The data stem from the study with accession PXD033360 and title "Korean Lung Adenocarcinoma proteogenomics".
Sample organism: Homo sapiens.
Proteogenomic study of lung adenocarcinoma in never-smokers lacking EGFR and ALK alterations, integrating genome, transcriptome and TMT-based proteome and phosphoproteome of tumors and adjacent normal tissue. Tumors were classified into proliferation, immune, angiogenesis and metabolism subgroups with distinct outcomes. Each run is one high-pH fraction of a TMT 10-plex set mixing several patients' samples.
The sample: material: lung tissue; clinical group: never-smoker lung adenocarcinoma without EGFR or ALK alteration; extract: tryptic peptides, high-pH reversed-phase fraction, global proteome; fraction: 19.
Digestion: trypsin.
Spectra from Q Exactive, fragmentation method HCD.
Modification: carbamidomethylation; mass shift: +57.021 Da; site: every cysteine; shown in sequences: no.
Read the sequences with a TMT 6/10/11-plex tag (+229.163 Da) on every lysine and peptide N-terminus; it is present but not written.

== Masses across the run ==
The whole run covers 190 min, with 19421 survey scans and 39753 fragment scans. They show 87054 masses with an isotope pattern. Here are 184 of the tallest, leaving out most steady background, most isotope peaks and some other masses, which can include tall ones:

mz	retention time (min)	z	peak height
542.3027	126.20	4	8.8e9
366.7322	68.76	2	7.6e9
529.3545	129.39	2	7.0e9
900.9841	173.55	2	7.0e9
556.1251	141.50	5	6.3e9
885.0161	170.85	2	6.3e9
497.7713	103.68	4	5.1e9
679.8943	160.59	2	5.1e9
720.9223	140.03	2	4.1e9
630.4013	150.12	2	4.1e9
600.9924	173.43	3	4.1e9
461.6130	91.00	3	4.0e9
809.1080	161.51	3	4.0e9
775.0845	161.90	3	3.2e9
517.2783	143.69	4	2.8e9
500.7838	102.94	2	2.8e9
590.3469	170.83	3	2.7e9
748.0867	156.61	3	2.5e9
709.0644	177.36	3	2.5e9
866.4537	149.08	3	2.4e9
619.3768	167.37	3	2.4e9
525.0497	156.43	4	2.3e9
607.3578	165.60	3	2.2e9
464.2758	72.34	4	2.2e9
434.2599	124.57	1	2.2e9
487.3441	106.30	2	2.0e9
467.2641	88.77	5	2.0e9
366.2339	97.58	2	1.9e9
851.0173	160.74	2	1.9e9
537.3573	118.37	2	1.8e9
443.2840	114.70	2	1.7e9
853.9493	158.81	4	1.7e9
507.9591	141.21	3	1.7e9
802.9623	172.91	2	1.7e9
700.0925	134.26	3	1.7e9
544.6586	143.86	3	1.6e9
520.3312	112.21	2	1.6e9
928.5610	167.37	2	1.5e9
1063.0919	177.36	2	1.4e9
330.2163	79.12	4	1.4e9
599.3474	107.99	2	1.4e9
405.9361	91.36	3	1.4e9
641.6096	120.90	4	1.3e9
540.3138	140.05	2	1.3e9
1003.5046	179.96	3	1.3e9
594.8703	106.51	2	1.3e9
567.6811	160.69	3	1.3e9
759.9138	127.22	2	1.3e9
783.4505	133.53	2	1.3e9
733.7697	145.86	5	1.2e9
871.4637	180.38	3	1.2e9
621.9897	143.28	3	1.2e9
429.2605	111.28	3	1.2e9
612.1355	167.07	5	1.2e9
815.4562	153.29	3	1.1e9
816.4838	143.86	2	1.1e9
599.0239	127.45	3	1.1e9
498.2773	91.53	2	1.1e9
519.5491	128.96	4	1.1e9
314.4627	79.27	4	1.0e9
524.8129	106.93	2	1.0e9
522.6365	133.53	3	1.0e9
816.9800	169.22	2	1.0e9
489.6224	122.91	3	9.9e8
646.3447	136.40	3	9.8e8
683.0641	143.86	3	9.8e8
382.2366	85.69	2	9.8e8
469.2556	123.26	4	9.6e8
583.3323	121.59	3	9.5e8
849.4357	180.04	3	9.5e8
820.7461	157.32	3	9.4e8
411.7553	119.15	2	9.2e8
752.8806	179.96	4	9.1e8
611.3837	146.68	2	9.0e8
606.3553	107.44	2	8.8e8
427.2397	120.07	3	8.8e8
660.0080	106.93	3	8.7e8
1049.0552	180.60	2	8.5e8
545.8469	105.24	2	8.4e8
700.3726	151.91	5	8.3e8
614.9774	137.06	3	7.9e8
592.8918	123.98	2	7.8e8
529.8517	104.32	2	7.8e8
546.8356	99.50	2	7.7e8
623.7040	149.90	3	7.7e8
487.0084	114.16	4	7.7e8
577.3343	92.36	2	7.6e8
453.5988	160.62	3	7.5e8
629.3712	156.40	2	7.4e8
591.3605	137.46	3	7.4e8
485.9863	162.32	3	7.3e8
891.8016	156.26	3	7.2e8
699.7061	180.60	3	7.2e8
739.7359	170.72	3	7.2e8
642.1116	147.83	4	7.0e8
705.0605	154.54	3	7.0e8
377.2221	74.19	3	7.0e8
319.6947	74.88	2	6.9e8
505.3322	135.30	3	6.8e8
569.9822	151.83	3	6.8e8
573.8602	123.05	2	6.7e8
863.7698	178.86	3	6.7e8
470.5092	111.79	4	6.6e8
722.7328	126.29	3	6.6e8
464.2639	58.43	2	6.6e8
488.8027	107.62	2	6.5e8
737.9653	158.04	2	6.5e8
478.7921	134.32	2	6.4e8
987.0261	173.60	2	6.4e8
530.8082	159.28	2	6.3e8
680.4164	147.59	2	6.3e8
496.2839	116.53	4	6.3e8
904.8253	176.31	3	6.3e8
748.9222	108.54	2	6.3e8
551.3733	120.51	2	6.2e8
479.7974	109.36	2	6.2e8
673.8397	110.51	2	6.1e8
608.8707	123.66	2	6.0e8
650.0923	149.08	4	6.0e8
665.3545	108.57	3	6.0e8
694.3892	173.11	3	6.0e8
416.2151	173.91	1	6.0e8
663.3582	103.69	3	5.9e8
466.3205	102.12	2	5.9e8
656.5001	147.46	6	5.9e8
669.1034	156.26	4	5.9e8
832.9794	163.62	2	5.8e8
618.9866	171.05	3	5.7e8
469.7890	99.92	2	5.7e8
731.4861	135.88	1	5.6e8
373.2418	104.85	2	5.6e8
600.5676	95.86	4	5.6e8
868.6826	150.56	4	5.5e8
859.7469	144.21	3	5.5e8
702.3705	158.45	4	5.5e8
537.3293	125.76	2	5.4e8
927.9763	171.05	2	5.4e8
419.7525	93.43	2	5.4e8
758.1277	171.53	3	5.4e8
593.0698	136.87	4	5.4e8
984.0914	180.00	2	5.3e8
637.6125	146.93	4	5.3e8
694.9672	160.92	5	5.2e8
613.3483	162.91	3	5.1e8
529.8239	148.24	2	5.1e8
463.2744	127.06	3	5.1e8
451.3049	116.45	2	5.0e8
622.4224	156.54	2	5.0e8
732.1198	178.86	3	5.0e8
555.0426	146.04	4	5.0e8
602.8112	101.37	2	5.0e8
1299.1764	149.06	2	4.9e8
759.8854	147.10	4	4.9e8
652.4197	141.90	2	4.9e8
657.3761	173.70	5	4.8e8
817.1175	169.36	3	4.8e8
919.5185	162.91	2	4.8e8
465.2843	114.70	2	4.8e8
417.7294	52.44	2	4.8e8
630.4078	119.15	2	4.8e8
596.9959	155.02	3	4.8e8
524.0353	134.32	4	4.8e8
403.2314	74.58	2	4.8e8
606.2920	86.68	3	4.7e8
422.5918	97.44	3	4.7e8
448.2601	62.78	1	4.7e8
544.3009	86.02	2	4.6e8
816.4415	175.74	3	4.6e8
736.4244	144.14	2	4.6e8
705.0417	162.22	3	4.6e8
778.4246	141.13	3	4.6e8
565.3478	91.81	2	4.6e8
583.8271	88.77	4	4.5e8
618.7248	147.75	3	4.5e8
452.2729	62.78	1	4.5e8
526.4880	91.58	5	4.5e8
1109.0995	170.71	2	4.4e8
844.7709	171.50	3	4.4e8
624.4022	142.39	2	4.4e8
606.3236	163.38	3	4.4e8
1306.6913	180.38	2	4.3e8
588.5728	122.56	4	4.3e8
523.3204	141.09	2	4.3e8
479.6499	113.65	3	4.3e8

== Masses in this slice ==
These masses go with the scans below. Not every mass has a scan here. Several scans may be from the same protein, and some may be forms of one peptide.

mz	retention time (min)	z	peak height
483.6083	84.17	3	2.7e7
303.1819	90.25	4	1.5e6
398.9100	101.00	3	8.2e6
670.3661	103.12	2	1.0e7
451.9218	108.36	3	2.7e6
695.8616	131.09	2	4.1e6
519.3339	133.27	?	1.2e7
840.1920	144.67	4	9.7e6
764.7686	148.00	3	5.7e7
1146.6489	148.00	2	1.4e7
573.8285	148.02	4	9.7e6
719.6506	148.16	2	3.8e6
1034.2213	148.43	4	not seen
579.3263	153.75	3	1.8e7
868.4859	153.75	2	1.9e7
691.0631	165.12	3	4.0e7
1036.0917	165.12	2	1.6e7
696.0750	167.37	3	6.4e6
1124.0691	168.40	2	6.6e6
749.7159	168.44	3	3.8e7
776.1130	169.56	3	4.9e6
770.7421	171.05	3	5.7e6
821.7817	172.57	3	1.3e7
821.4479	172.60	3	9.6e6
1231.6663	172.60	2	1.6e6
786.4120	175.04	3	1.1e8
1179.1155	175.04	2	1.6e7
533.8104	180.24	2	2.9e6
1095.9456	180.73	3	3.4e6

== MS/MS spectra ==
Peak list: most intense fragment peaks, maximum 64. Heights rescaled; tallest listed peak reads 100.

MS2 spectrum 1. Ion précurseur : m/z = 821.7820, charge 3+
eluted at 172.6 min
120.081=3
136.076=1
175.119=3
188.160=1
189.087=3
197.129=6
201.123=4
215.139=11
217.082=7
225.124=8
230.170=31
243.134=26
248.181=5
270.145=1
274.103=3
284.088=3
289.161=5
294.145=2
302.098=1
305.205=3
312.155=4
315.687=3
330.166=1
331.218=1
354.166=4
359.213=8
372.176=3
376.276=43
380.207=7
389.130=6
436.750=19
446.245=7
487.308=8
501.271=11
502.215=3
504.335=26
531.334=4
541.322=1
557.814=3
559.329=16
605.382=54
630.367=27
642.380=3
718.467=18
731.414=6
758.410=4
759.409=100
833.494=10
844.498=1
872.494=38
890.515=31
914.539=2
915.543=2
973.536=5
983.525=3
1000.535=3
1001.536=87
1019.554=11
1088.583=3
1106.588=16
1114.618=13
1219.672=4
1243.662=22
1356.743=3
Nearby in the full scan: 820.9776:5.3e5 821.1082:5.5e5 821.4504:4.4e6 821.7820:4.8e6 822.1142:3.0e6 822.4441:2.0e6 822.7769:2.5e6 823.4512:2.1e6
Best candidate: ESLAELELELSEGDITQK with an M+1 precursor, 0.99
Fragment assignments: 759.409 = b5; 1001.536 = b7; 605.382 = y3; 376.276 = y1; 872.494 = b6; 890.515 = y6; 230.170 = cleaved tag; 630.367 = b4; 504.335 = y2; 243.134 = int EL; 1243.662 = b9; 718.467 = y4; 1106.588 = y8; 559.329 = b3; 1114.618 = b8; 215.139 = int IT; 1019.554 = y7; 833.494 = y5; 359.213 = b1; 487.308 = y2-NH3; 225.124 = int EL-H2O; 446.245 = b2; 217.082 = int SE; 197.129 = int IT-H2O; 731.414 = a5; 389.130 = int SEGD; 973.536 = a7; 1219.672 = y9; 531.334 = a3; 312.155 = int ELS-H2O; 201.123 = int SL; 354.166 = int ELE-H2O; 189.087 = int SE-CO; 1356.743 = b10; 983.525 = b7-H2O; 372.176 = int ELE; 284.088 = int EGD-H2O; 1000.535 = y16-NH3++; 274.103 = int SEG; 1088.583 = y8-H2O; 302.098 = int EGD; 330.166 = int ELS; 844.498 = a6; 331.218 = a1; 541.322 = b3-H2O

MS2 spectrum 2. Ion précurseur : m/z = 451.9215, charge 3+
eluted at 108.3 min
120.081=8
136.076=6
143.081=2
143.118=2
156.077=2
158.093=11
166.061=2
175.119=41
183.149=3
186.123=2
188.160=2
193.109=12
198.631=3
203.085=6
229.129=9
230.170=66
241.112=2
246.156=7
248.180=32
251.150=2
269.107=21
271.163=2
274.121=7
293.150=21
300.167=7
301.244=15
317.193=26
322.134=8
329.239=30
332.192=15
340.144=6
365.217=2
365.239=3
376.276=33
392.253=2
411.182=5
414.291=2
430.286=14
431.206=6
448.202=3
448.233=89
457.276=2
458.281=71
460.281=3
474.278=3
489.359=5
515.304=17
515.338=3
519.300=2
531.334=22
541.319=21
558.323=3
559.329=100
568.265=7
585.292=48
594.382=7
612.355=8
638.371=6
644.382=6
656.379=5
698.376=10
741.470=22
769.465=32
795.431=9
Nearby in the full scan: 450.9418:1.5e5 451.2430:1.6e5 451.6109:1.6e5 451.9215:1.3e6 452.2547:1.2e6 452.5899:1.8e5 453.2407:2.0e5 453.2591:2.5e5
Best candidate: VETPLHMAAR, 0.99
Fragment assignments: 559.329 = b3; 448.233 = y4; 458.281 = b2; 230.170 = cleaved tag; 585.292 = y5; 175.119 = y1; 769.465 = b5; 329.239 = b1; 317.193 = y3; 741.470 = a5; 531.334 = a3; 541.319 = b3-H2O; 293.150 = y5++; 269.107 = int HM; 301.244 = a1; 430.286 = a2; 158.093 = y1-NH3; 698.376 = y6; 229.129 = y2-NH3; 795.431 = y7; 246.156 = y2; 568.265 = y5-NH3; 300.167 = y3-NH3; 274.121 = int MAA; 638.371 = b4-H2O; 340.144 = int HMA; 203.085 = int MA; 431.206 = y4-NH3; 656.379 = b4; 411.182 = int HMAA; 241.112 = int HM-CO; 251.150 = int LH; 143.081 = int AA

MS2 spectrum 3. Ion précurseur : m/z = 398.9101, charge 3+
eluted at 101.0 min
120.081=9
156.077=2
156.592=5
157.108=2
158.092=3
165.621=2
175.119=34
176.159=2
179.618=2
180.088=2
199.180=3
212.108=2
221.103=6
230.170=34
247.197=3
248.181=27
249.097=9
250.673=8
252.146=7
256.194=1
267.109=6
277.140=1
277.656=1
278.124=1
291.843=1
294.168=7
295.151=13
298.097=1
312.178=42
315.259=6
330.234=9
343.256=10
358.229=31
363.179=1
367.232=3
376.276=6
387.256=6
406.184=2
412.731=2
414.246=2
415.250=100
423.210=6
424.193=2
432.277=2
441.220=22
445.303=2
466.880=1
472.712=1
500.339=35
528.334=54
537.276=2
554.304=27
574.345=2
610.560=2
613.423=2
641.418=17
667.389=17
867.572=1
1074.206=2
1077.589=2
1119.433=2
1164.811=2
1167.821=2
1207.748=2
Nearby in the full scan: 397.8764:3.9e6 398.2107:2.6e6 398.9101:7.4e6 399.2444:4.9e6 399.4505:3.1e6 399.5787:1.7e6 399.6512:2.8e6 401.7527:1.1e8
Best candidate: QGILLEHR, 0.99
Fragment assignments: 415.250 = b2; 528.334 = b3; 312.178 = y2; 500.339 = a3; 175.119 = y1; 230.170 = cleaved tag; 358.229 = b1; 554.304 = y4; 441.220 = y3; 641.418 = b4; 667.389 = y5; 295.151 = y2-NH3; 249.097 = int EH-H2O; 330.234 = a1; 294.168 = y2-H2O; 267.109 = int EH; 387.256 = a2; 423.210 = y3-H2O; 156.592 = y2++; 158.092 = y1-NH3; 424.193 = y3-NH3; 157.108 = y1-H2O; 537.276 = y4-NH3; 613.423 = a4; 212.108 = y3-H2O++; 277.656 = y4++

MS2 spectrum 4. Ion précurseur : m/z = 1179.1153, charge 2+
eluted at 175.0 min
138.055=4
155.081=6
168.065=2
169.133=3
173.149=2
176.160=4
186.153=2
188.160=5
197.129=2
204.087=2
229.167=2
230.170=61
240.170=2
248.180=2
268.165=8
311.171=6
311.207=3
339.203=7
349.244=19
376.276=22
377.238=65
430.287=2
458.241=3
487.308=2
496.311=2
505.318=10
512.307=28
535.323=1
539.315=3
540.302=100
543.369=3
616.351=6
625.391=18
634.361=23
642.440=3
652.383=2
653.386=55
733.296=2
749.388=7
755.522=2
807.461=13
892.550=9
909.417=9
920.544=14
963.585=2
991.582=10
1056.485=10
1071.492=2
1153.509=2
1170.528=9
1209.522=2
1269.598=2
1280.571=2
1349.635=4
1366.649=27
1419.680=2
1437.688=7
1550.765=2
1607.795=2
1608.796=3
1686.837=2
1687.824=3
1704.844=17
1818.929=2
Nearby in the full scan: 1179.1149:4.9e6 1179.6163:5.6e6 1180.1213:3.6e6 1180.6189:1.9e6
Best candidate: FYLPGLAPVNFCDEEK, 0.99
Fragment assignments: 540.302 = b2; 377.238 = b1; 230.170 = cleaved tag; 653.386 = b3; 512.307 = a2; 1366.649 = y9; 634.361 = y3; 376.276 = y1; 349.244 = a1; 625.391 = a3; 1704.844 = y13; 920.544 = b6; 807.461 = b5; 505.318 = y2; 1056.485 = y6; 991.582 = b7; 1170.528 = y7; 909.417 = y5; 892.550 = a6; 268.165 = int LPG; 1437.688 = y10; 749.388 = y4; 339.203 = int PGLA; 616.351 = y3-H2O; 311.171 = int PVN; 155.081 = int PG; 1349.635 = y9-NH3; 169.133 = int PV-CO; 1687.824 = y13-NH3; 1608.796 = y12 M+1; 458.241 = int PVNF; 1607.795 = y12; 1269.598 = y8; 733.296 = int PVNFCD; 1550.765 = y11; 197.129 = int PV; 963.585 = a7; 1686.837 = y13-H2O; 1153.509 = y7-NH3; 487.308 = y2-H2O; 1419.680 = y10-H2O; 535.323 = int PGLAPV

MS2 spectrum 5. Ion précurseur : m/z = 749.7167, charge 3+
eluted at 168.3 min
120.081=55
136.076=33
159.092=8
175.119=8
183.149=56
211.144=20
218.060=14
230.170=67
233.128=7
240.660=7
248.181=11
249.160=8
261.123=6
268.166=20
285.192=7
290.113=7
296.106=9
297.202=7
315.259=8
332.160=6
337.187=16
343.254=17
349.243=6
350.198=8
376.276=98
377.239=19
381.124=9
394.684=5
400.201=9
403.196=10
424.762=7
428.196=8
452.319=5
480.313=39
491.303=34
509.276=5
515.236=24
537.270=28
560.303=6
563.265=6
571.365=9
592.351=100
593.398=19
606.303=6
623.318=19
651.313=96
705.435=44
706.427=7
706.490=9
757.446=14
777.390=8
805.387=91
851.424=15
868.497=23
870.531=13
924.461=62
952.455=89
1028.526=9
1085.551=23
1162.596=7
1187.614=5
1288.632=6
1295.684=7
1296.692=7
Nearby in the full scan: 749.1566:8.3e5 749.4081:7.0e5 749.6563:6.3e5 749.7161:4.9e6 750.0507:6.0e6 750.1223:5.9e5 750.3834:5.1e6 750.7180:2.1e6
Best candidate: FCNPGFPIGCYITDK, 0.99
Fragment assignments: 592.351 = y3; 376.276 = y1; 651.313 = b3; 805.387 = b5; 952.455 = b6; 230.170 = cleaved tag; 924.461 = a6; 183.149 = int PI-CO; 120.081 = imm(F); 705.435 = y4; 491.303 = y2; 136.076 = imm(Y); 537.270 = b2; 868.497 = y5; 1085.551 = y7; 268.166 = int PIG; 211.144 = int PI; 377.239 = b1; 623.318 = a3; 218.060 = int GC; 1028.526 = y6; 381.124 = int GCY; 428.196 = int PIGC; 777.390 = a5; 1296.692 = y9 M+1; 1295.684 = y9; 1162.596 = b8; 349.243 = a1; 509.276 = a2

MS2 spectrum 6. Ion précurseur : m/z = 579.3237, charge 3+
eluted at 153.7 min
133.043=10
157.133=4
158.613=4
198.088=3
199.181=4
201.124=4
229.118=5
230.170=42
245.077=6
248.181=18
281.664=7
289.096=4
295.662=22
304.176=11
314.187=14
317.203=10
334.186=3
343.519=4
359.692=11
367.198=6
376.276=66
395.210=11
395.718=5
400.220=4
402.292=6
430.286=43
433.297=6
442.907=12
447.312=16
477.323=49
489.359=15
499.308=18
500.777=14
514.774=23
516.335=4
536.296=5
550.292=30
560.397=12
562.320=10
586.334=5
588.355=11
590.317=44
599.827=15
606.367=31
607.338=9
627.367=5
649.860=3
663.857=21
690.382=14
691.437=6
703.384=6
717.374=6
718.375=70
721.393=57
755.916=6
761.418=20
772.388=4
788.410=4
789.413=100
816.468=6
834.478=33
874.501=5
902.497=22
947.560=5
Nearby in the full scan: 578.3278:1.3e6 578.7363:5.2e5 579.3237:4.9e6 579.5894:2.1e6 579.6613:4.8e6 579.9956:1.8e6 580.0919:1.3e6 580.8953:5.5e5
Best candidate: SLCQAILDETK, 0.99
Fragment assignments: 789.413 = b5; 718.375 = b4; 376.276 = y1; 721.393 = y4; 477.323 = y2; 590.317 = b3; 430.286 = b2; 230.170 = cleaved tag; 834.478 = y5; 606.367 = y3; 902.497 = b6; 761.418 = a5; 690.382 = a4; 588.355 = y3-H2O; 133.043 = imm(C(cam)); 317.203 = b1; 562.320 = a3; 816.468 = y5-H2O; 402.292 = a2; 703.384 = y4-H2O; 245.077 = int DE; 874.501 = a6; 229.118 = int LD; 947.560 = y6; 289.096 = int CQ; 201.124 = int LD-CO; 772.388 = b5-NH3

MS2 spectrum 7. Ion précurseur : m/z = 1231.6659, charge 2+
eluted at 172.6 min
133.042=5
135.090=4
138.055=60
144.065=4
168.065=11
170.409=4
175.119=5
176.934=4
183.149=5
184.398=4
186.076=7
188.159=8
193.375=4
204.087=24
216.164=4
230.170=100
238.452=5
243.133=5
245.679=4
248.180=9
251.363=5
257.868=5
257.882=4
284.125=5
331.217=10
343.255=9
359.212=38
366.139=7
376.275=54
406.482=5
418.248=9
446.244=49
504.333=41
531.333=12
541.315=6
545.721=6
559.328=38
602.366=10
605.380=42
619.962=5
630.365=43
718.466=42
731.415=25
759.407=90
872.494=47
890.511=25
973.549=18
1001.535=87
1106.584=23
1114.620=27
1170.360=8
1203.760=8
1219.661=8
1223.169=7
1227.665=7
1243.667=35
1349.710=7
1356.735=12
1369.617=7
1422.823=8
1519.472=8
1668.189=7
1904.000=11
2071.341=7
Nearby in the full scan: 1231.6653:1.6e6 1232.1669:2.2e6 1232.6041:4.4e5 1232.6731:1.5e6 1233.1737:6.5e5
Best candidate: ESLAELELELSEGDITQK, 0.99
Fragment assignments: 230.170 = cleaved tag; 759.407 = b5; 1001.535 = b7; 376.275 = y1; 446.244 = b2; 872.494 = b6; 630.365 = b4; 718.466 = y4; 605.380 = y3; 504.333 = y2; 559.328 = b3; 359.212 = b1; 1243.667 = b9; 1114.620 = b8; 731.415 = a5; 890.511 = y6; 1106.584 = y8; 531.333 = a3; 1356.735 = b10; 1904.000 = y15; 331.217 = a1; 602.366 = a4; 418.248 = a2; 1219.661 = y9; 541.315 = b3-H2O; 243.133 = int EL

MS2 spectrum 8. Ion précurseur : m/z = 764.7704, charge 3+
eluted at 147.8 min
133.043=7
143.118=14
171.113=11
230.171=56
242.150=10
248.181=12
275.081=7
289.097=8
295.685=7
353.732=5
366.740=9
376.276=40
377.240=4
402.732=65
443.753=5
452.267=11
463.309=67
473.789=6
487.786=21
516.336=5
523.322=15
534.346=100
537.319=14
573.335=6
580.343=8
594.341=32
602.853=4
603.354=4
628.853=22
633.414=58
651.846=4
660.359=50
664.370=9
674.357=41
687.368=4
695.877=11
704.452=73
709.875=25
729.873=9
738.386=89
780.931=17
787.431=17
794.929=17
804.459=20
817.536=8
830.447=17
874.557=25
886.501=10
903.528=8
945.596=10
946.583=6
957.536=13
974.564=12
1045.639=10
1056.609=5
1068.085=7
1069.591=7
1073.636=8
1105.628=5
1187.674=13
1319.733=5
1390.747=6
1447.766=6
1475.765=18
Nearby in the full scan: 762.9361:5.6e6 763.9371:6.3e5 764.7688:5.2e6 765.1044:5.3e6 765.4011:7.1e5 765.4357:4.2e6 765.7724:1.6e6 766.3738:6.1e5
Best candidate: FGRVDVAVNCAGIAVASK, 0.99
Fragment assignments: 534.346 = y3; 738.386 = b12++; 704.452 = y5; 463.309 = y2; 402.732 = b5++; 633.414 = y4; 230.171 = cleaved tag; 674.357 = b10++; 376.276 = y1; 594.341 = b9++; 709.875 = b11++; 874.557 = y7; 487.786 = b7++; 804.459 = b5; 1475.765 = b12; 794.929 = b13++; 787.431 = b5-NH3; 830.447 = b14++; 537.319 = b8++; 143.118 = int VA-CO; 957.536 = b7-NH3; 1187.674 = b9; 974.564 = b7; 171.113 = int VA; 452.267 = b6++; 242.150 = int AGI; 1045.639 = a8; 945.596 = y8; 886.501 = b6-NH3; 729.873 = b12-NH3++; 289.097 = int CAG; 817.536 = y6; 1073.636 = b8; 903.528 = b6; 275.081 = int NC; 295.685 = b3++; 133.043 = imm(C(cam)); 1447.766 = a12; 573.335 = b3-NH3; 516.336 = y3-H2O; 1105.628 = y9; 1056.609 = b8-NH3; 443.753 = b6-NH3++; 377.240 = b1

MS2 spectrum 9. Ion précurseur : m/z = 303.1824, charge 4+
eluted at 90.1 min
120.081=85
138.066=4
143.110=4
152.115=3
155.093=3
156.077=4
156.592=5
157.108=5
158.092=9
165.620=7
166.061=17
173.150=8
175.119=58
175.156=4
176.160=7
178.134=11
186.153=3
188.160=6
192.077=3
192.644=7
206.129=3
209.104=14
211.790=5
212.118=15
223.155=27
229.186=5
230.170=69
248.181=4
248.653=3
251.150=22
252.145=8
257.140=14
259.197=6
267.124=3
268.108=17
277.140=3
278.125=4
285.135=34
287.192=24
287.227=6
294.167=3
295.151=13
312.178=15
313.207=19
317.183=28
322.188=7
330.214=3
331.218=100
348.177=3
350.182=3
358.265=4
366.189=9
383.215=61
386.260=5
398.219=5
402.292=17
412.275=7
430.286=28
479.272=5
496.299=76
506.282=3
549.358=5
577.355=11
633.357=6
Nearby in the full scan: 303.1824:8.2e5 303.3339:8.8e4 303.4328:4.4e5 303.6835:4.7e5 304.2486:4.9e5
Best candidate: TVFHLAHR, 0.99
Fragment assignments: 331.218 = b1; 120.081 = imm(F); 496.299 = y4; 230.170 = cleaved tag; 383.215 = y3; 175.119 = y1; 285.135 = int FH; 430.286 = b2; 317.183 = y5++; 223.155 = int HL-CO; 251.150 = int HL; 402.292 = a2; 312.178 = y2; 257.140 = int FH-CO; 209.104 = int AH; 295.151 = y2-NH3; 577.355 = b3; 366.189 = y3-NH3; 158.092 = y1-NH3; 322.188 = int HLA; 412.275 = b2-H2O; 633.357 = y5; 156.592 = y2++; 157.108 = y1-H2O; 549.358 = a3; 398.219 = int FHL; 479.272 = y4-NH3; 211.790 = y5+++; 294.167 = y2-H2O; 248.653 = y4++

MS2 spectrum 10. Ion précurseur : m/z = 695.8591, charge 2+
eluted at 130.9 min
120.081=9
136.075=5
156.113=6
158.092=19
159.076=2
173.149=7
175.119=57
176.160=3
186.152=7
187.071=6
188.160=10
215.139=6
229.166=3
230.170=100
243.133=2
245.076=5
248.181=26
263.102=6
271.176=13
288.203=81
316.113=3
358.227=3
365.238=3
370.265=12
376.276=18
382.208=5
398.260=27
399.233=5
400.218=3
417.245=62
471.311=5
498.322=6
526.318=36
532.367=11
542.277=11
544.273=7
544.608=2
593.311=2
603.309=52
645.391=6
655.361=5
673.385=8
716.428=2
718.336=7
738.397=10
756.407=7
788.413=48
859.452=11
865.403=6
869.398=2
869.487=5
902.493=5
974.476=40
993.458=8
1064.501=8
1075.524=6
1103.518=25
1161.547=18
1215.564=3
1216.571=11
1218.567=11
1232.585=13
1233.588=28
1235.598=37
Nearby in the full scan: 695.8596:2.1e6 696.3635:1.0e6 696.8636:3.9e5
Best candidate: PAQFDADELR, 0.99
Fragment assignments: 230.170 = cleaved tag; 288.203 = y2; 417.245 = y3; 175.119 = y1; 603.309 = y5; 788.413 = b5; 974.476 = b7; 526.318 = b3; 398.260 = b2; 1103.518 = b8; 158.092 = y1-NH3; 271.176 = y2-NH3; 370.265 = a2; 859.452 = b6; 120.081 = imm(F); 1064.501 = y9; 673.385 = b4; 993.458 = y8; 718.336 = y6; 263.102 = int FD; 215.139 = int EL-CO; 1075.524 = a8; 187.071 = int DA; 645.391 = a4; 865.403 = y7; 498.322 = a3; 399.233 = y3-H2O; 245.076 = int DE; 400.218 = y3-NH3; 316.113 = int ADE; 159.076 = int DA-CO; 243.133 = int EL

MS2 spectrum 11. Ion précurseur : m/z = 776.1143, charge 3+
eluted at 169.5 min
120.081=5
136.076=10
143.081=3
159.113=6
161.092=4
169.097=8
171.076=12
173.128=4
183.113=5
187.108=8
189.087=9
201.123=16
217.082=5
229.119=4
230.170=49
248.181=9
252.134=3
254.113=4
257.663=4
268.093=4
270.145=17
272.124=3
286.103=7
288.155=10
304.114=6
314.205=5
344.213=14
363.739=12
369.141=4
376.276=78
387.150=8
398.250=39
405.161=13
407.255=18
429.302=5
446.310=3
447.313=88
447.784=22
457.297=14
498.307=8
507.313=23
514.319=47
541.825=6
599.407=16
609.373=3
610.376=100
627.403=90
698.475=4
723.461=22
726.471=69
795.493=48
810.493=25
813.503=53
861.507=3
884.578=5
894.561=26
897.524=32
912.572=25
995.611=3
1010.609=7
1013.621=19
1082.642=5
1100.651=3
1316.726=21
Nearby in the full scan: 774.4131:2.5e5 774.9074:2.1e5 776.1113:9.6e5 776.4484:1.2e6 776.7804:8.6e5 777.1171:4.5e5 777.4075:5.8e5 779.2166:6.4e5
Best candidate: NLGIVSVTSTDISSLYAK, 0.99
Fragment assignments: 610.376 = y3; 627.403 = b4; 447.313 = y2; 376.276 = y1; 726.471 = b5; 813.503 = b6; 230.170 = cleaved tag; 795.493 = b6-H2O; 514.319 = b3; 897.524 = y6; 894.561 = b7-H2O; 912.572 = b7; 810.493 = y5; 723.461 = y4; 1316.726 = b11; 1013.621 = b8; 270.145 = int SVT-H2O; 599.407 = a4; 201.123 = int VT; 344.213 = b1; 457.297 = b2; 405.161 = int TSTD; 171.076 = int TS-H2O; 288.155 = int SVT; 136.076 = imm(Y); 189.087 = int TS; 187.108 = int VS; 169.097 = int VS-H2O; 1010.609 = y7; 286.103 = int STD-H2O; 304.114 = int STD; 159.113 = int VS-CO; 217.082 = int TD; 429.302 = a2; 1082.642 = b9-H2O; 183.113 = int VT-H2O; 884.578 = a7; 173.128 = int VT-CO; 161.092 = int TS-CO; 229.119 = int DI; 698.475 = a5; 995.611 = b8-H2O; 1100.651 = b9

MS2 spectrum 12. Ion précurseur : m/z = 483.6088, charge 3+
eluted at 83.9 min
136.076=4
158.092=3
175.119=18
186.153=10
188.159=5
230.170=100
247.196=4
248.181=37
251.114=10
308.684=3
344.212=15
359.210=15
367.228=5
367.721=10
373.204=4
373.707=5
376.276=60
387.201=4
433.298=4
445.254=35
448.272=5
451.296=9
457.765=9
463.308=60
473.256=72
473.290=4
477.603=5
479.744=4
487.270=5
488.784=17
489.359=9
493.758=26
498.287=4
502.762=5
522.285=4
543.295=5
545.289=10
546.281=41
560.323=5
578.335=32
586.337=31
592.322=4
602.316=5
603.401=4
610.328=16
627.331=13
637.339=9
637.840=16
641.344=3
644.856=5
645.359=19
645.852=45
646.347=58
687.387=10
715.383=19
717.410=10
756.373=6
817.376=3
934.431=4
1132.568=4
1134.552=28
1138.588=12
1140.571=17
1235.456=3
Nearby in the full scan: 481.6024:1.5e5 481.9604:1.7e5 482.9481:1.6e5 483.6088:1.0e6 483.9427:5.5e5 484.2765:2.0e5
Best candidate: NELERDSK, 0.99
Fragment assignments: 230.170 = cleaved tag; 473.256 = b2; 376.276 = y1; 463.308 = y2; 578.335 = y3; 586.337 = b3; 493.758 = b6++; 715.383 = b4; 488.784 = y6++; 344.212 = b1; 359.210 = y4-NH3++; 367.721 = y4++; 687.387 = a4; 717.410 = y4-NH3; 477.603 = precursor-H2O+++; 560.323 = y3-H2O

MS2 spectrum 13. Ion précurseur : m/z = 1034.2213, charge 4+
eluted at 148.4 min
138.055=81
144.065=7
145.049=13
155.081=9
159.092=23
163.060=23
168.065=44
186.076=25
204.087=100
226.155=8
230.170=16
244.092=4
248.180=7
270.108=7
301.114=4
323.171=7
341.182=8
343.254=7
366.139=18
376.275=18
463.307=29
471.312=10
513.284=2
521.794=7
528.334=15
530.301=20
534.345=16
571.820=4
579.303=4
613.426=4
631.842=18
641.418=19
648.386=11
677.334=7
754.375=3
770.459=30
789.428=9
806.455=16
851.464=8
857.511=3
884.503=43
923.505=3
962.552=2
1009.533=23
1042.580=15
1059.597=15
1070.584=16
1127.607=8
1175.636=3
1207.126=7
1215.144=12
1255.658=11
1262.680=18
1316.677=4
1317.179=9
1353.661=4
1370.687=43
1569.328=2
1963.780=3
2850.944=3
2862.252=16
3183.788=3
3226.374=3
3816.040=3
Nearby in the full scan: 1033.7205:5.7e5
Best candidate: LQGLENWGQDPGVSAN[Glycan:HexNAc2Hex8]ASK with an M+2 precursor, 0.90
Fragment assignments: 204.087 = HexNAc oxonium; 138.055 = HexNAc fragment oxonium; 168.065 = HexNAc-2H2O oxonium; 884.503 = b6; 1370.687 = b10; 770.459 = b5; 463.307 = y2; 186.076 = HexNAc-H2O oxonium; 159.092 = imm(W); 530.301 = y9++; 641.418 = b4; 366.139 = HexHexNAc oxonium; 376.275 = y1; 1070.584 = b7; 534.345 = y3; 230.170 = cleaved tag; 806.455 = y6; 1059.597 = y9; 528.334 = b3; 1042.580 = y9-NH3; 1215.144 = Y0++; 648.386 = y4; 1255.658 = b9; 471.312 = b2; 1317.179 = Y1++ M+1; 789.428 = y6-NH3; 155.081 = int PG; 341.182 = int PGVS; 1127.607 = b8; 144.065 = HexNAc fragment oxonium; 343.254 = b1; 521.794 = y9-NH3++; 270.108 = int DPG; 613.426 = a4; 1353.661 = b10-NH3; 244.092 = int EN; 1316.677 = Y1++; 301.114 = int GQD; 579.303 = y10-NH3++; 962.552 = y8

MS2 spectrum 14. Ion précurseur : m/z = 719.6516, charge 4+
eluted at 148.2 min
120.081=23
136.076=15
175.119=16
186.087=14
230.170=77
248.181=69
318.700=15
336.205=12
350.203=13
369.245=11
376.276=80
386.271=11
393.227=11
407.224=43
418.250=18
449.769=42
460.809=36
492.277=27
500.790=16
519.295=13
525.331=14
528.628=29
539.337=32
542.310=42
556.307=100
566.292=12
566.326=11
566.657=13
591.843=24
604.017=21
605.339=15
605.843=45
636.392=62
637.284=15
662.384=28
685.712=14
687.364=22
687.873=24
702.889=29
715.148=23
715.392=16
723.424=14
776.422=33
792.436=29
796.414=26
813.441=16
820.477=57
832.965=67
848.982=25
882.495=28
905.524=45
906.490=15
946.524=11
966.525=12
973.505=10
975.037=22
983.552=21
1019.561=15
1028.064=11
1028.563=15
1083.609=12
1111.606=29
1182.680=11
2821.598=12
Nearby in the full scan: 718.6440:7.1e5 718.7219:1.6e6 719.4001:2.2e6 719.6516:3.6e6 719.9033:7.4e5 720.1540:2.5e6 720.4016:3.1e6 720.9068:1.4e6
Best candidate: RPSENLGQVLFGERIEPSPYK with an M+1 precursor, 0.99
Fragment assignments: 556.307 = b8++; 376.276 = y1; 230.170 = cleaved tag; 832.965 = y12++; 636.392 = y3; 820.477 = y5; 605.843 = b9++; 407.224 = b5++; 776.422 = y11++; 539.337 = y2; 702.889 = y10++; 1111.606 = b8; 662.384 = b10++; 882.495 = y13++; 492.277 = b7++; 796.414 = b5-NH3; 715.148 = precursor-NH3++++; 120.081 = imm(F); 975.037 = y15++; 983.552 = b7; 715.392 = precursor-NH3++++ M+1; 813.441 = b5; 1028.563 = b16++ M+1; 136.076 = imm(Y); 318.700 = y3++; 685.712 = b16+++; 723.424 = y4; 186.087 = int GQ; 350.203 = b4++; 966.525 = b7-NH3; 1083.609 = a8; 386.271 = b1; 1028.064 = b16++; 946.524 = y14++

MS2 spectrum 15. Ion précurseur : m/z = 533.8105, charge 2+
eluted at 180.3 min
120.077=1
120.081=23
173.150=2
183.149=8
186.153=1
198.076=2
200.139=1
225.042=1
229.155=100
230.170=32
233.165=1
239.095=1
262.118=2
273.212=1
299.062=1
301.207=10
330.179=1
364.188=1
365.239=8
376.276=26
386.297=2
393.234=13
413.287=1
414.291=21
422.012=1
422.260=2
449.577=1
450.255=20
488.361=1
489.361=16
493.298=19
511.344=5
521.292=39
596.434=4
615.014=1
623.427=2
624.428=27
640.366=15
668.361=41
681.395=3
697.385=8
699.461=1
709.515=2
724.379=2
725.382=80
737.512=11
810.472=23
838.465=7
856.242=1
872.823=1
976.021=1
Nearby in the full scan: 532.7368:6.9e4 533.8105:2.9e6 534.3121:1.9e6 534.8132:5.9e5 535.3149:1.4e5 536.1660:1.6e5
Best candidate: YGAFGLPI, 0.98
Fragment assignments: 229.155 = y2; 725.382 = b5; 668.361 = b4; 521.292 = b3; 230.170 = cleaved tag; 120.081 = imm(F); 810.472 = a6; 450.255 = b2; 493.298 = a3; 640.366 = a4; 393.234 = b1; 365.239 = a1; 697.385 = a5; 838.465 = b6; 422.260 = a2

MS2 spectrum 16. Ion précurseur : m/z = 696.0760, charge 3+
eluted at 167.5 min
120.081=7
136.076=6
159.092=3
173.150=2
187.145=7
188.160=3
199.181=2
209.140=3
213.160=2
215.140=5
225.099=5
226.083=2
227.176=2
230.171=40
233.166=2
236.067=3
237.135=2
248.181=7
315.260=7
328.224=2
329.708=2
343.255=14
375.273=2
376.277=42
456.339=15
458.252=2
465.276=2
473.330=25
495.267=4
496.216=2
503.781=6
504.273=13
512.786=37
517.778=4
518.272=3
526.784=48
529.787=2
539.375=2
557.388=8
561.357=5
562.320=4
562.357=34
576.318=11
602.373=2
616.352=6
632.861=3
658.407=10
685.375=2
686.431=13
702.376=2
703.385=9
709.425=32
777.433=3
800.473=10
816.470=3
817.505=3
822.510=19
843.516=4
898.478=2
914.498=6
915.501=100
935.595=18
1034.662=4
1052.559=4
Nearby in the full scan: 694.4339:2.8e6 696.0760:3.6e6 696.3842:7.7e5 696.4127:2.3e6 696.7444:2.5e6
Best candidate: IITENDHVLLFWK, 0.99
Fragment assignments: 915.501 = b6; 526.784 = b7++; 376.277 = y1; 230.171 = cleaved tag; 562.357 = y2; 709.425 = y3; 822.510 = y4; 935.595 = y5; 456.339 = b2; 343.255 = b1; 686.431 = b4; 576.318 = b8++; 800.473 = b5; 557.388 = b3; 187.145 = int IT-CO; 120.081 = imm(F); 315.260 = a1; 215.140 = int IT; 517.778 = b7-H2O++; 1052.559 = b7; 1034.662 = y6; 632.861 = b9++; 518.272 = b7-NH3++; 159.092 = imm(W); 209.140 = int HV-CO; 898.478 = b6-NH3; 227.176 = int LL; 539.375 = b3-H2O; 213.160 = int VL; 237.135 = int HV; 199.181 = int LL-CO

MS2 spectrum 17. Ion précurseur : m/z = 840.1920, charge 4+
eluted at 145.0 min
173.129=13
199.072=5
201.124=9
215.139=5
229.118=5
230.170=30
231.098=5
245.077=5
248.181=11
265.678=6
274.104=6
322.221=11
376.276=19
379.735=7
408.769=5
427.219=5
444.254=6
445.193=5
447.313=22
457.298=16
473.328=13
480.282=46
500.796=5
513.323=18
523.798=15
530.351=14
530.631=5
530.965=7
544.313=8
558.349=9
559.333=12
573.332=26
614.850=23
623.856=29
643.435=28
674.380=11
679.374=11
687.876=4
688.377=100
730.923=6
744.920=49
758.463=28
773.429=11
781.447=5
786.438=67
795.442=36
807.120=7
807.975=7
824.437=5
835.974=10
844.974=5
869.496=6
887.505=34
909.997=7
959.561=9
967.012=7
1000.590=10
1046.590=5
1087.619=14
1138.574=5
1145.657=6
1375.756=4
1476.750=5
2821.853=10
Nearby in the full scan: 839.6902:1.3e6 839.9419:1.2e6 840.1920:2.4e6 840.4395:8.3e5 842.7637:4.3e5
Best candidate: KQEDSVTELTVEDSGESLEDLM[Oxidation]AK with an M+1 precursor, 0.90
Fragment assignments: 688.377 = b8++; 786.438 = b10-H2O++; 744.920 = b9++; 480.282 = b4++; 795.442 = b10++; 887.505 = y6-CH4SO; 230.170 = cleaved tag; 623.856 = b7++; 643.435 = y4-CH4SO; 758.463 = y5-CH4SO; 573.332 = b6++; 614.850 = b7-H2O++; 447.313 = y2; 376.276 = y1; 523.798 = b5++; 530.351 = y3-CH4SO; 1087.619 = y8-CH4SO; 173.129 = int VT-CO; 679.374 = b8-H2O++; 835.974 = b11-H2O++; 1000.590 = y7-CH4SO; 959.561 = b4; 201.124 = int VT; 967.012 = b13++; 274.104 = int SGE; 1145.657 = b6; 245.077 = int ED; 215.139 = int LT; 229.118 = int VE; 844.974 = b11++; 231.098 = int TE; 1046.590 = b5; 445.193 = int TVED; 1375.756 = b8

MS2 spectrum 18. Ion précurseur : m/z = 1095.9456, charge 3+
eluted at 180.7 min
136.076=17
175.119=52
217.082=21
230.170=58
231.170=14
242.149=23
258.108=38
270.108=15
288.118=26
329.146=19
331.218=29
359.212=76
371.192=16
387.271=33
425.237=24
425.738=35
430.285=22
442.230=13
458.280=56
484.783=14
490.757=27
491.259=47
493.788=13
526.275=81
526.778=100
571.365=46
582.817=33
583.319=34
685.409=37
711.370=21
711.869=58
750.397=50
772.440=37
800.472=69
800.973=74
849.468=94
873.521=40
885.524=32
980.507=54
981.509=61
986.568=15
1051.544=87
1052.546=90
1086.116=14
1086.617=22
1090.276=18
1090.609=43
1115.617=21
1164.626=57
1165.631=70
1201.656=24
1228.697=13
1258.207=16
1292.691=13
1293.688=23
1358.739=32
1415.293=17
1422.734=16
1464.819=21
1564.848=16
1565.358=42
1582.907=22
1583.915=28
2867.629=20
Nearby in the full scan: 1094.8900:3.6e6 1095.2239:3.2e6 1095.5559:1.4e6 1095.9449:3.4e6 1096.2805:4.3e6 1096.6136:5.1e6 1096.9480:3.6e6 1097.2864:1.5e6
Best candidate: EVLNSITELSEIEPNVFLRPFLEVIR, 0.99
Fragment assignments: 359.212 = b1; 800.973 = y13++ M+1; 800.472 = y13++; 230.170 = cleaved tag; 458.280 = b2; 175.119 = y1; 571.365 = b3; 1090.609 = precursor-NH3+++ M+1; 873.521 = y7; 772.440 = b5; 685.409 = b4; 387.271 = y3; 885.524 = b6; 331.218 = a1; 1583.915 = y13-NH3 M+1; 1582.907 = y13-NH3; 430.285 = a2; 1086.617 = y18++ M+1; 1115.617 = b8; 1090.276 = precursor-NH3+++; 986.568 = b7; 1086.116 = y18++; 1228.697 = b9

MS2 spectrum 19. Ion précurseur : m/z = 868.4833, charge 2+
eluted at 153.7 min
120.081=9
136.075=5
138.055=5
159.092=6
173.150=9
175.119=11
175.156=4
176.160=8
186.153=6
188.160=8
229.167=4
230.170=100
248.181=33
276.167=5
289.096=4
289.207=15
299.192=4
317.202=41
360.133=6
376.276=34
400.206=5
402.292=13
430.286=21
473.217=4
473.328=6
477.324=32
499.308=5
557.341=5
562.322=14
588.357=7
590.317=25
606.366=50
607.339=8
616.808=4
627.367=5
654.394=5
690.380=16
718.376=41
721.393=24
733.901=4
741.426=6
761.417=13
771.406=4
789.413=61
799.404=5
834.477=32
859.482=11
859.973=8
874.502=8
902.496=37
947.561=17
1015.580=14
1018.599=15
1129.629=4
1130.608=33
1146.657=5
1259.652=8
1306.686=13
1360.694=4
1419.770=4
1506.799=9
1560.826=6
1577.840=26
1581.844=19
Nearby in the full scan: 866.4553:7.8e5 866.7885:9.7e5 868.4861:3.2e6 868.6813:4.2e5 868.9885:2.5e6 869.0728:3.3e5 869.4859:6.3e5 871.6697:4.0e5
Same neutral mass as scan 6, at another charge and at about the same time. Recurring here: scan 6's b5, b6, y1, y2, y3, y4, y5 and y6.
Best candidate: SLCQAILDETK, 0.99
Fragment assignments: 230.170 = cleaved tag; 789.413 = b5; 606.366 = y3; 317.202 = b1; 718.376 = b4; 902.496 = b6; 376.276 = y1; 1130.608 = b8; 834.477 = y5; 477.324 = y2; 590.317 = b3; 721.393 = y4; 430.286 = b2; 947.561 = y6; 690.380 = a4; 289.207 = a1; 1018.599 = y7; 562.322 = a3; 1015.580 = b7; 761.417 = a5; 402.292 = a2; 1306.686 = y9; 859.482 = precursor-H2O++; 859.973 = precursor-NH3++; 874.502 = a6; 1259.652 = b9; 588.357 = y3-H2O; 360.133 = int CQA; 1146.657 = y8; 1129.629 = y8-NH3; 1419.770 = y10; 473.217 = int LCQA; 289.096 = int CQ; 1360.694 = b10; 771.406 = b5-H2O

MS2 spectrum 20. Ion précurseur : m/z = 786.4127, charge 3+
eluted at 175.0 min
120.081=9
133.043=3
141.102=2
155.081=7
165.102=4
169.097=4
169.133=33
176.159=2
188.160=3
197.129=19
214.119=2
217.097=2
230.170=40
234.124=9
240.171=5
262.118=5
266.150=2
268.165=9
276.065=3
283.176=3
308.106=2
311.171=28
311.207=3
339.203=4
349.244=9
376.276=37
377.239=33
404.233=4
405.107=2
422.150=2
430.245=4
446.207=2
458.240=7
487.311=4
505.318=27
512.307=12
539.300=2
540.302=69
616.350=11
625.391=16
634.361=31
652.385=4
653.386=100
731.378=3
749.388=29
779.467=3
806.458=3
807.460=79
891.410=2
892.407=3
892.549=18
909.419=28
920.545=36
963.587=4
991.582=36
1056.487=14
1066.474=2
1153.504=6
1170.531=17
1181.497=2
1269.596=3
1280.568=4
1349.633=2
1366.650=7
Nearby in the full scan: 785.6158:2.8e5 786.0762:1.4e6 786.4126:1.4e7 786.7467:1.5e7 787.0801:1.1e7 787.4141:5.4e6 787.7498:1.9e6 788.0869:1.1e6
Same neutral mass as scan 4, in a different charge state and at about the same time. Recurring here: scan 4's y2, y3, y4, y5, y6, y7, y8 and y9.
Best candidate: FYLPGLAPVNFCDEEK, 0.99
Fragment assignments: 653.386 = b3; 807.460 = b5; 540.302 = b2; 230.170 = cleaved tag; 376.276 = y1; 991.582 = b7; 920.545 = b6; 169.133 = int PV-CO; 377.239 = b1; 634.361 = y3; 749.388 = y4; 909.419 = y5; 311.171 = int PVN; 505.318 = y2; 197.129 = int PV; 892.549 = a6; 1170.531 = y7; 625.391 = a3; 1056.487 = y6; 512.307 = a2; 616.350 = y3-H2O; 234.124 = int NF-CO; 349.244 = a1; 268.165 = int LPG; 120.081 = imm(F); 1366.650 = y9; 155.081 = int PG; 458.240 = int PVNF; 1153.504 = y7-NH3; 262.118 = int NF; 339.203 = int PGLA; 963.587 = a7; 169.097 = int AP; 487.311 = y2-H2O; 133.043 = imm(C(cam)); 276.065 = int CD; 1269.596 = y8; 779.467 = a5; 731.378 = y4-H2O; 891.410 = y5-H2O; 214.119 = int VN; 405.107 = int CDE; 141.102 = int AP-CO; 308.106 = int FC; 1349.633 = y9-NH3; 446.207 = y5-H2O++; 422.150 = int NFC

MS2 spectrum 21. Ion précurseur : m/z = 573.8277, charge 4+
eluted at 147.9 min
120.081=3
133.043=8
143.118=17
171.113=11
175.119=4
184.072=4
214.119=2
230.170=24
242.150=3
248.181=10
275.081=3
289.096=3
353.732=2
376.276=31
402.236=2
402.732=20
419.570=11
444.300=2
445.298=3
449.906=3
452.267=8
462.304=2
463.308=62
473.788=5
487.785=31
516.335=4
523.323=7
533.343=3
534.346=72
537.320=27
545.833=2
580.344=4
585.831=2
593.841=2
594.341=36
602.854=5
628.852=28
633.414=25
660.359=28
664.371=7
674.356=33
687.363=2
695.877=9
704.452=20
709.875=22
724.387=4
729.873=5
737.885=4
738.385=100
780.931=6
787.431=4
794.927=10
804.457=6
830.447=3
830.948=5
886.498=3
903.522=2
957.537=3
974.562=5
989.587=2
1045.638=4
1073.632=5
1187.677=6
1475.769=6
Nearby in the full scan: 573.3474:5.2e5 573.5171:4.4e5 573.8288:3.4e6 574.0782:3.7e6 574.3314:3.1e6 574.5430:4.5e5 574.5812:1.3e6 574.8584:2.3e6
Same neutral mass as scan 8, at another charge and at about the same time. The peaks in common include that scan's b12++, b13++, b14++, y1, y2, y3, y4 and y5.
Best candidate: FGRVDVAVNCAGIAVASK, 0.99
Fragment assignments: 738.385 = b12++; 534.346 = y3; 463.308 = y2; 594.341 = b9++; 674.356 = b10++; 376.276 = y1; 487.785 = b7++; 537.320 = b8++; 633.414 = y4; 230.170 = cleaved tag; 709.875 = b11++; 704.452 = y5; 402.732 = b5++; 143.118 = int VA-CO; 171.113 = int VA; 794.927 = b13++; 452.267 = b6++; 133.043 = imm(C(cam)); 804.457 = b5; 1187.677 = b9; 1475.769 = b12; 974.562 = b7; 1073.632 = b8; 729.873 = b12-NH3++; 830.948 = b14++ M+1; 787.431 = b5-NH3; 516.335 = y3-H2O; 1045.638 = a8; 957.537 = b7-NH3; 445.298 = y2-H2O; 275.081 = int NC; 289.096 = int CAG; 830.447 = b14++; 120.081 = imm(F); 886.498 = b6-NH3; 242.150 = int AGI; 903.522 = b6; 214.119 = int VN; 585.831 = b9-NH3++

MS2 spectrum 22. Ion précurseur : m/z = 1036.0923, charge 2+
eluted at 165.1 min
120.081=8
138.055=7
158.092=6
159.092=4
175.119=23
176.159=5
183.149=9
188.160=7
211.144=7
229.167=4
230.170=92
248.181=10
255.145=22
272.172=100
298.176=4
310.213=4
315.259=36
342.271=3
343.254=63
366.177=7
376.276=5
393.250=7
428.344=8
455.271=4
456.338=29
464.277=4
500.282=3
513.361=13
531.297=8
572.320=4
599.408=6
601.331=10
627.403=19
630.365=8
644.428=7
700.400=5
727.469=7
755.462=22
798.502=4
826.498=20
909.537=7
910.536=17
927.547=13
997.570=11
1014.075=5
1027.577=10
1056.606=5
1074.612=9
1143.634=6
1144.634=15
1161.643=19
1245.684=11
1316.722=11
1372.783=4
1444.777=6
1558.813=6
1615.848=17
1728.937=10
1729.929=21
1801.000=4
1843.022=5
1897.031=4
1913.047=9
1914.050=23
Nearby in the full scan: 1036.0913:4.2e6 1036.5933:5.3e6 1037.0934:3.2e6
Best candidate: LLGNQATFSPIVTVEPR, 0.99
Fragment assignments: 272.172 = y2; 230.170 = cleaved tag; 343.254 = b1; 315.259 = a1; 456.338 = b2; 175.119 = y1; 255.145 = y2-NH3; 755.462 = b5; 826.498 = b6; 1161.643 = b9; 627.403 = b4; 1615.848 = y15; 910.536 = y8; 1144.634 = y10; 513.361 = b3; 927.547 = b7; 1316.722 = y12; 997.570 = y9; 1245.684 = y11; 1027.577 = precursor-NH3++; 601.331 = y5; 1728.937 = y16; 1074.612 = b8; 183.149 = int PI-CO; 428.344 = a2; 120.081 = imm(F); 211.144 = int PI; 909.537 = b7-H2O; 727.469 = a5; 1143.634 = b9-H2O; 599.408 = a4; 158.092 = y1-NH3; 1558.813 = y14; 1444.777 = y13; 1056.606 = b8-H2O; 700.400 = y6; 798.502 = a6; 310.213 = int PIV; 298.176 = int SPI; 500.282 = y4

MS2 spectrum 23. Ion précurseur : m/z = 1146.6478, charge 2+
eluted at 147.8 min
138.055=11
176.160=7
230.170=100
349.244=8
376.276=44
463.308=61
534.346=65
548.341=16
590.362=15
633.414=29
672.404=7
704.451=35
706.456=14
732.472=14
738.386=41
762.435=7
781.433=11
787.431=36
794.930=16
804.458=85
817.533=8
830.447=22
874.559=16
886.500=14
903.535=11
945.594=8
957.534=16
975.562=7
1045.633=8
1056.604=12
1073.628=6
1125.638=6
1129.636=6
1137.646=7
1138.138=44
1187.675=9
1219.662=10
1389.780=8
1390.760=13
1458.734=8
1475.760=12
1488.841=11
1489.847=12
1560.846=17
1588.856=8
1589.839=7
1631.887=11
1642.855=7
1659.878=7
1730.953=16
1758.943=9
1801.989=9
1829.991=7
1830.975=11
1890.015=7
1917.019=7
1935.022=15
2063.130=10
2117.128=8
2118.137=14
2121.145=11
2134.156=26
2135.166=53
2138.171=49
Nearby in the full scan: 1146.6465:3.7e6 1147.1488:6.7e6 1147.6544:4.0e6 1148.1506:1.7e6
Same neutral mass as scan 21, in a different charge state and at about the same time. Shared peaks include that scan's b12++, b13++, b14++, y1, y2, y3, y4 and y5.
Best candidate: FGRVDVAVNCAGIAVASK, 0.99
Fragment assignments: 230.170 = cleaved tag; 804.458 = b5; 534.346 = y3; 463.308 = y2; 1138.138 = precursor-NH3++; 376.276 = y1; 738.386 = b12++; 787.431 = b5-NH3; 704.451 = y5; 633.414 = y4; 830.447 = b14++; 1560.846 = a13; 794.930 = b13++; 1730.953 = a15; 957.534 = b7-NH3; 874.559 = y7; 590.362 = b3; 886.500 = b6-NH3; 1489.847 = y13 M+1; 1056.604 = b8-NH3; 1475.760 = b12; 1488.841 = y13; 903.535 = b6; 1631.887 = a14; 1219.662 = y10; 1758.943 = b15; 1801.989 = a16; 1187.675 = b9; 945.594 = y8; 1588.856 = b13; 1458.734 = b12-NH3; 1045.633 = a8; 817.533 = y6; 349.244 = a1; 1389.780 = y12; 1829.991 = b16; 1642.855 = b14-NH3; 1137.646 = precursor-H2O++; 1659.878 = b14; 1917.019 = b17; 672.404 = b4-NH3; 1073.628 = b8

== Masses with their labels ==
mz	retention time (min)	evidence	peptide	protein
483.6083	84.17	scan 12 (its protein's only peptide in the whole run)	NELERDSK	SNX12 (rests on one peptide)
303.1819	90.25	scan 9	TVFHLAHR	GBF1
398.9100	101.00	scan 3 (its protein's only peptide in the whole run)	QGILLEHR	PRXL2A (rests on one peptide)
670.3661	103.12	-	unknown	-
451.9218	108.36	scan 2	VETPLHMAAR	ANK1
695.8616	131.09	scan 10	PAQFDADELR	ANXA1
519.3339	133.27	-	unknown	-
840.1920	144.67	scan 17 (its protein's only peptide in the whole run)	KQEDSVTELTVEDSGESLEDLM[Oxidation]AK with an M+1 precursor	UBA5 (rests on one peptide)
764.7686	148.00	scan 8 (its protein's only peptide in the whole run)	FGRVDVAVNCAGIAVASK	HSD17B10 (rests on one peptide)
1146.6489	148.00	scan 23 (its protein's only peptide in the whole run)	FGRVDVAVNCAGIAVASK	HSD17B10 (rests on one peptide)
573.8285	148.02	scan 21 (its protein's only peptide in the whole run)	FGRVDVAVNCAGIAVASK	HSD17B10 (rests on one peptide)
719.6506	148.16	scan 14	RPSENLGQVLFGERIEPSPYK with an M+1 precursor	TM9SF2
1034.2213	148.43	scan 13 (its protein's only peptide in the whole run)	LQGLENWGQDPGVSAN[Glycan:HexNAc2Hex8]ASK with an M+2 precursor	PBXIP1 (rests on one peptide)
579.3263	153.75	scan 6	SLCQAILDETK	ANXA1
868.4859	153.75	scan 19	SLCQAILDETK	ANXA1
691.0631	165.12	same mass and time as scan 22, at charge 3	LLGNQATFSPIVTVEPR	ANK1
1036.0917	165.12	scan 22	LLGNQATFSPIVTVEPR	ANK1
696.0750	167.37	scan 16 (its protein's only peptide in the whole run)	IITENDHVLLFWK	SORL1 (rests on one peptide)
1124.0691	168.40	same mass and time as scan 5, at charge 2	FCNPGFPIGCYITDK	TM9SF2
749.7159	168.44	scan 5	FCNPGFPIGCYITDK	TM9SF2
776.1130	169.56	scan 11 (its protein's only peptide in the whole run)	NLGIVSVTSTDISSLYAK	TRMT1L (rests on one peptide)
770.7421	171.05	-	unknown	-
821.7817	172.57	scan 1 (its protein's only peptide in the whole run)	ESLAELELELSEGDITQK with an M+1 precursor	DIP2A (rests on one peptide)
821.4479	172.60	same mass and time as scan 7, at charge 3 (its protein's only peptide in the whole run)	ESLAELELELSEGDITQK	DIP2A (rests on one peptide)
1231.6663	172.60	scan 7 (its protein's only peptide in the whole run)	ESLAELELELSEGDITQK	DIP2A (rests on one peptide)
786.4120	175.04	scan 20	FYLPGLAPVNFCDEEK	TM9SF2
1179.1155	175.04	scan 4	FYLPGLAPVNFCDEEK	TM9SF2
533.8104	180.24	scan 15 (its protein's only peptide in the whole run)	YGAFGLPI	GSTK1 (rests on one peptide)
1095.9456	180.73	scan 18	EVLNSITELSEIEPNVFLRPFLEVIR	GBF1

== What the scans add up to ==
- Scans 2 and 22: 2 peptides of Ankyrin-1 (ANK1, P16157). These scans cover residues 437-446 and 1121-1137 of its 1881 residues.
- Scans 4, 5, 14 and 20: 3 peptides of Transmembrane 9 superfamily member 2 (TM9SF2, Q99805). These scans cover residues 36-51, 91-111 and 173-187 of its 663 residues.
- Scans 6, 10 and 19: 2 peptides of Annexin A1 (ANXA1, P04083). These scans cover residues 115-124 and 322-332 of its 346 residues.
- Scans 9 and 18: 2 peptides of Golgi-specific brefeldin A-resistance guanine nucleotide exchange factor 1 (GBF1, Q92538). These scans cover residues 48-73 and 1012-1019 of its 1860 residues.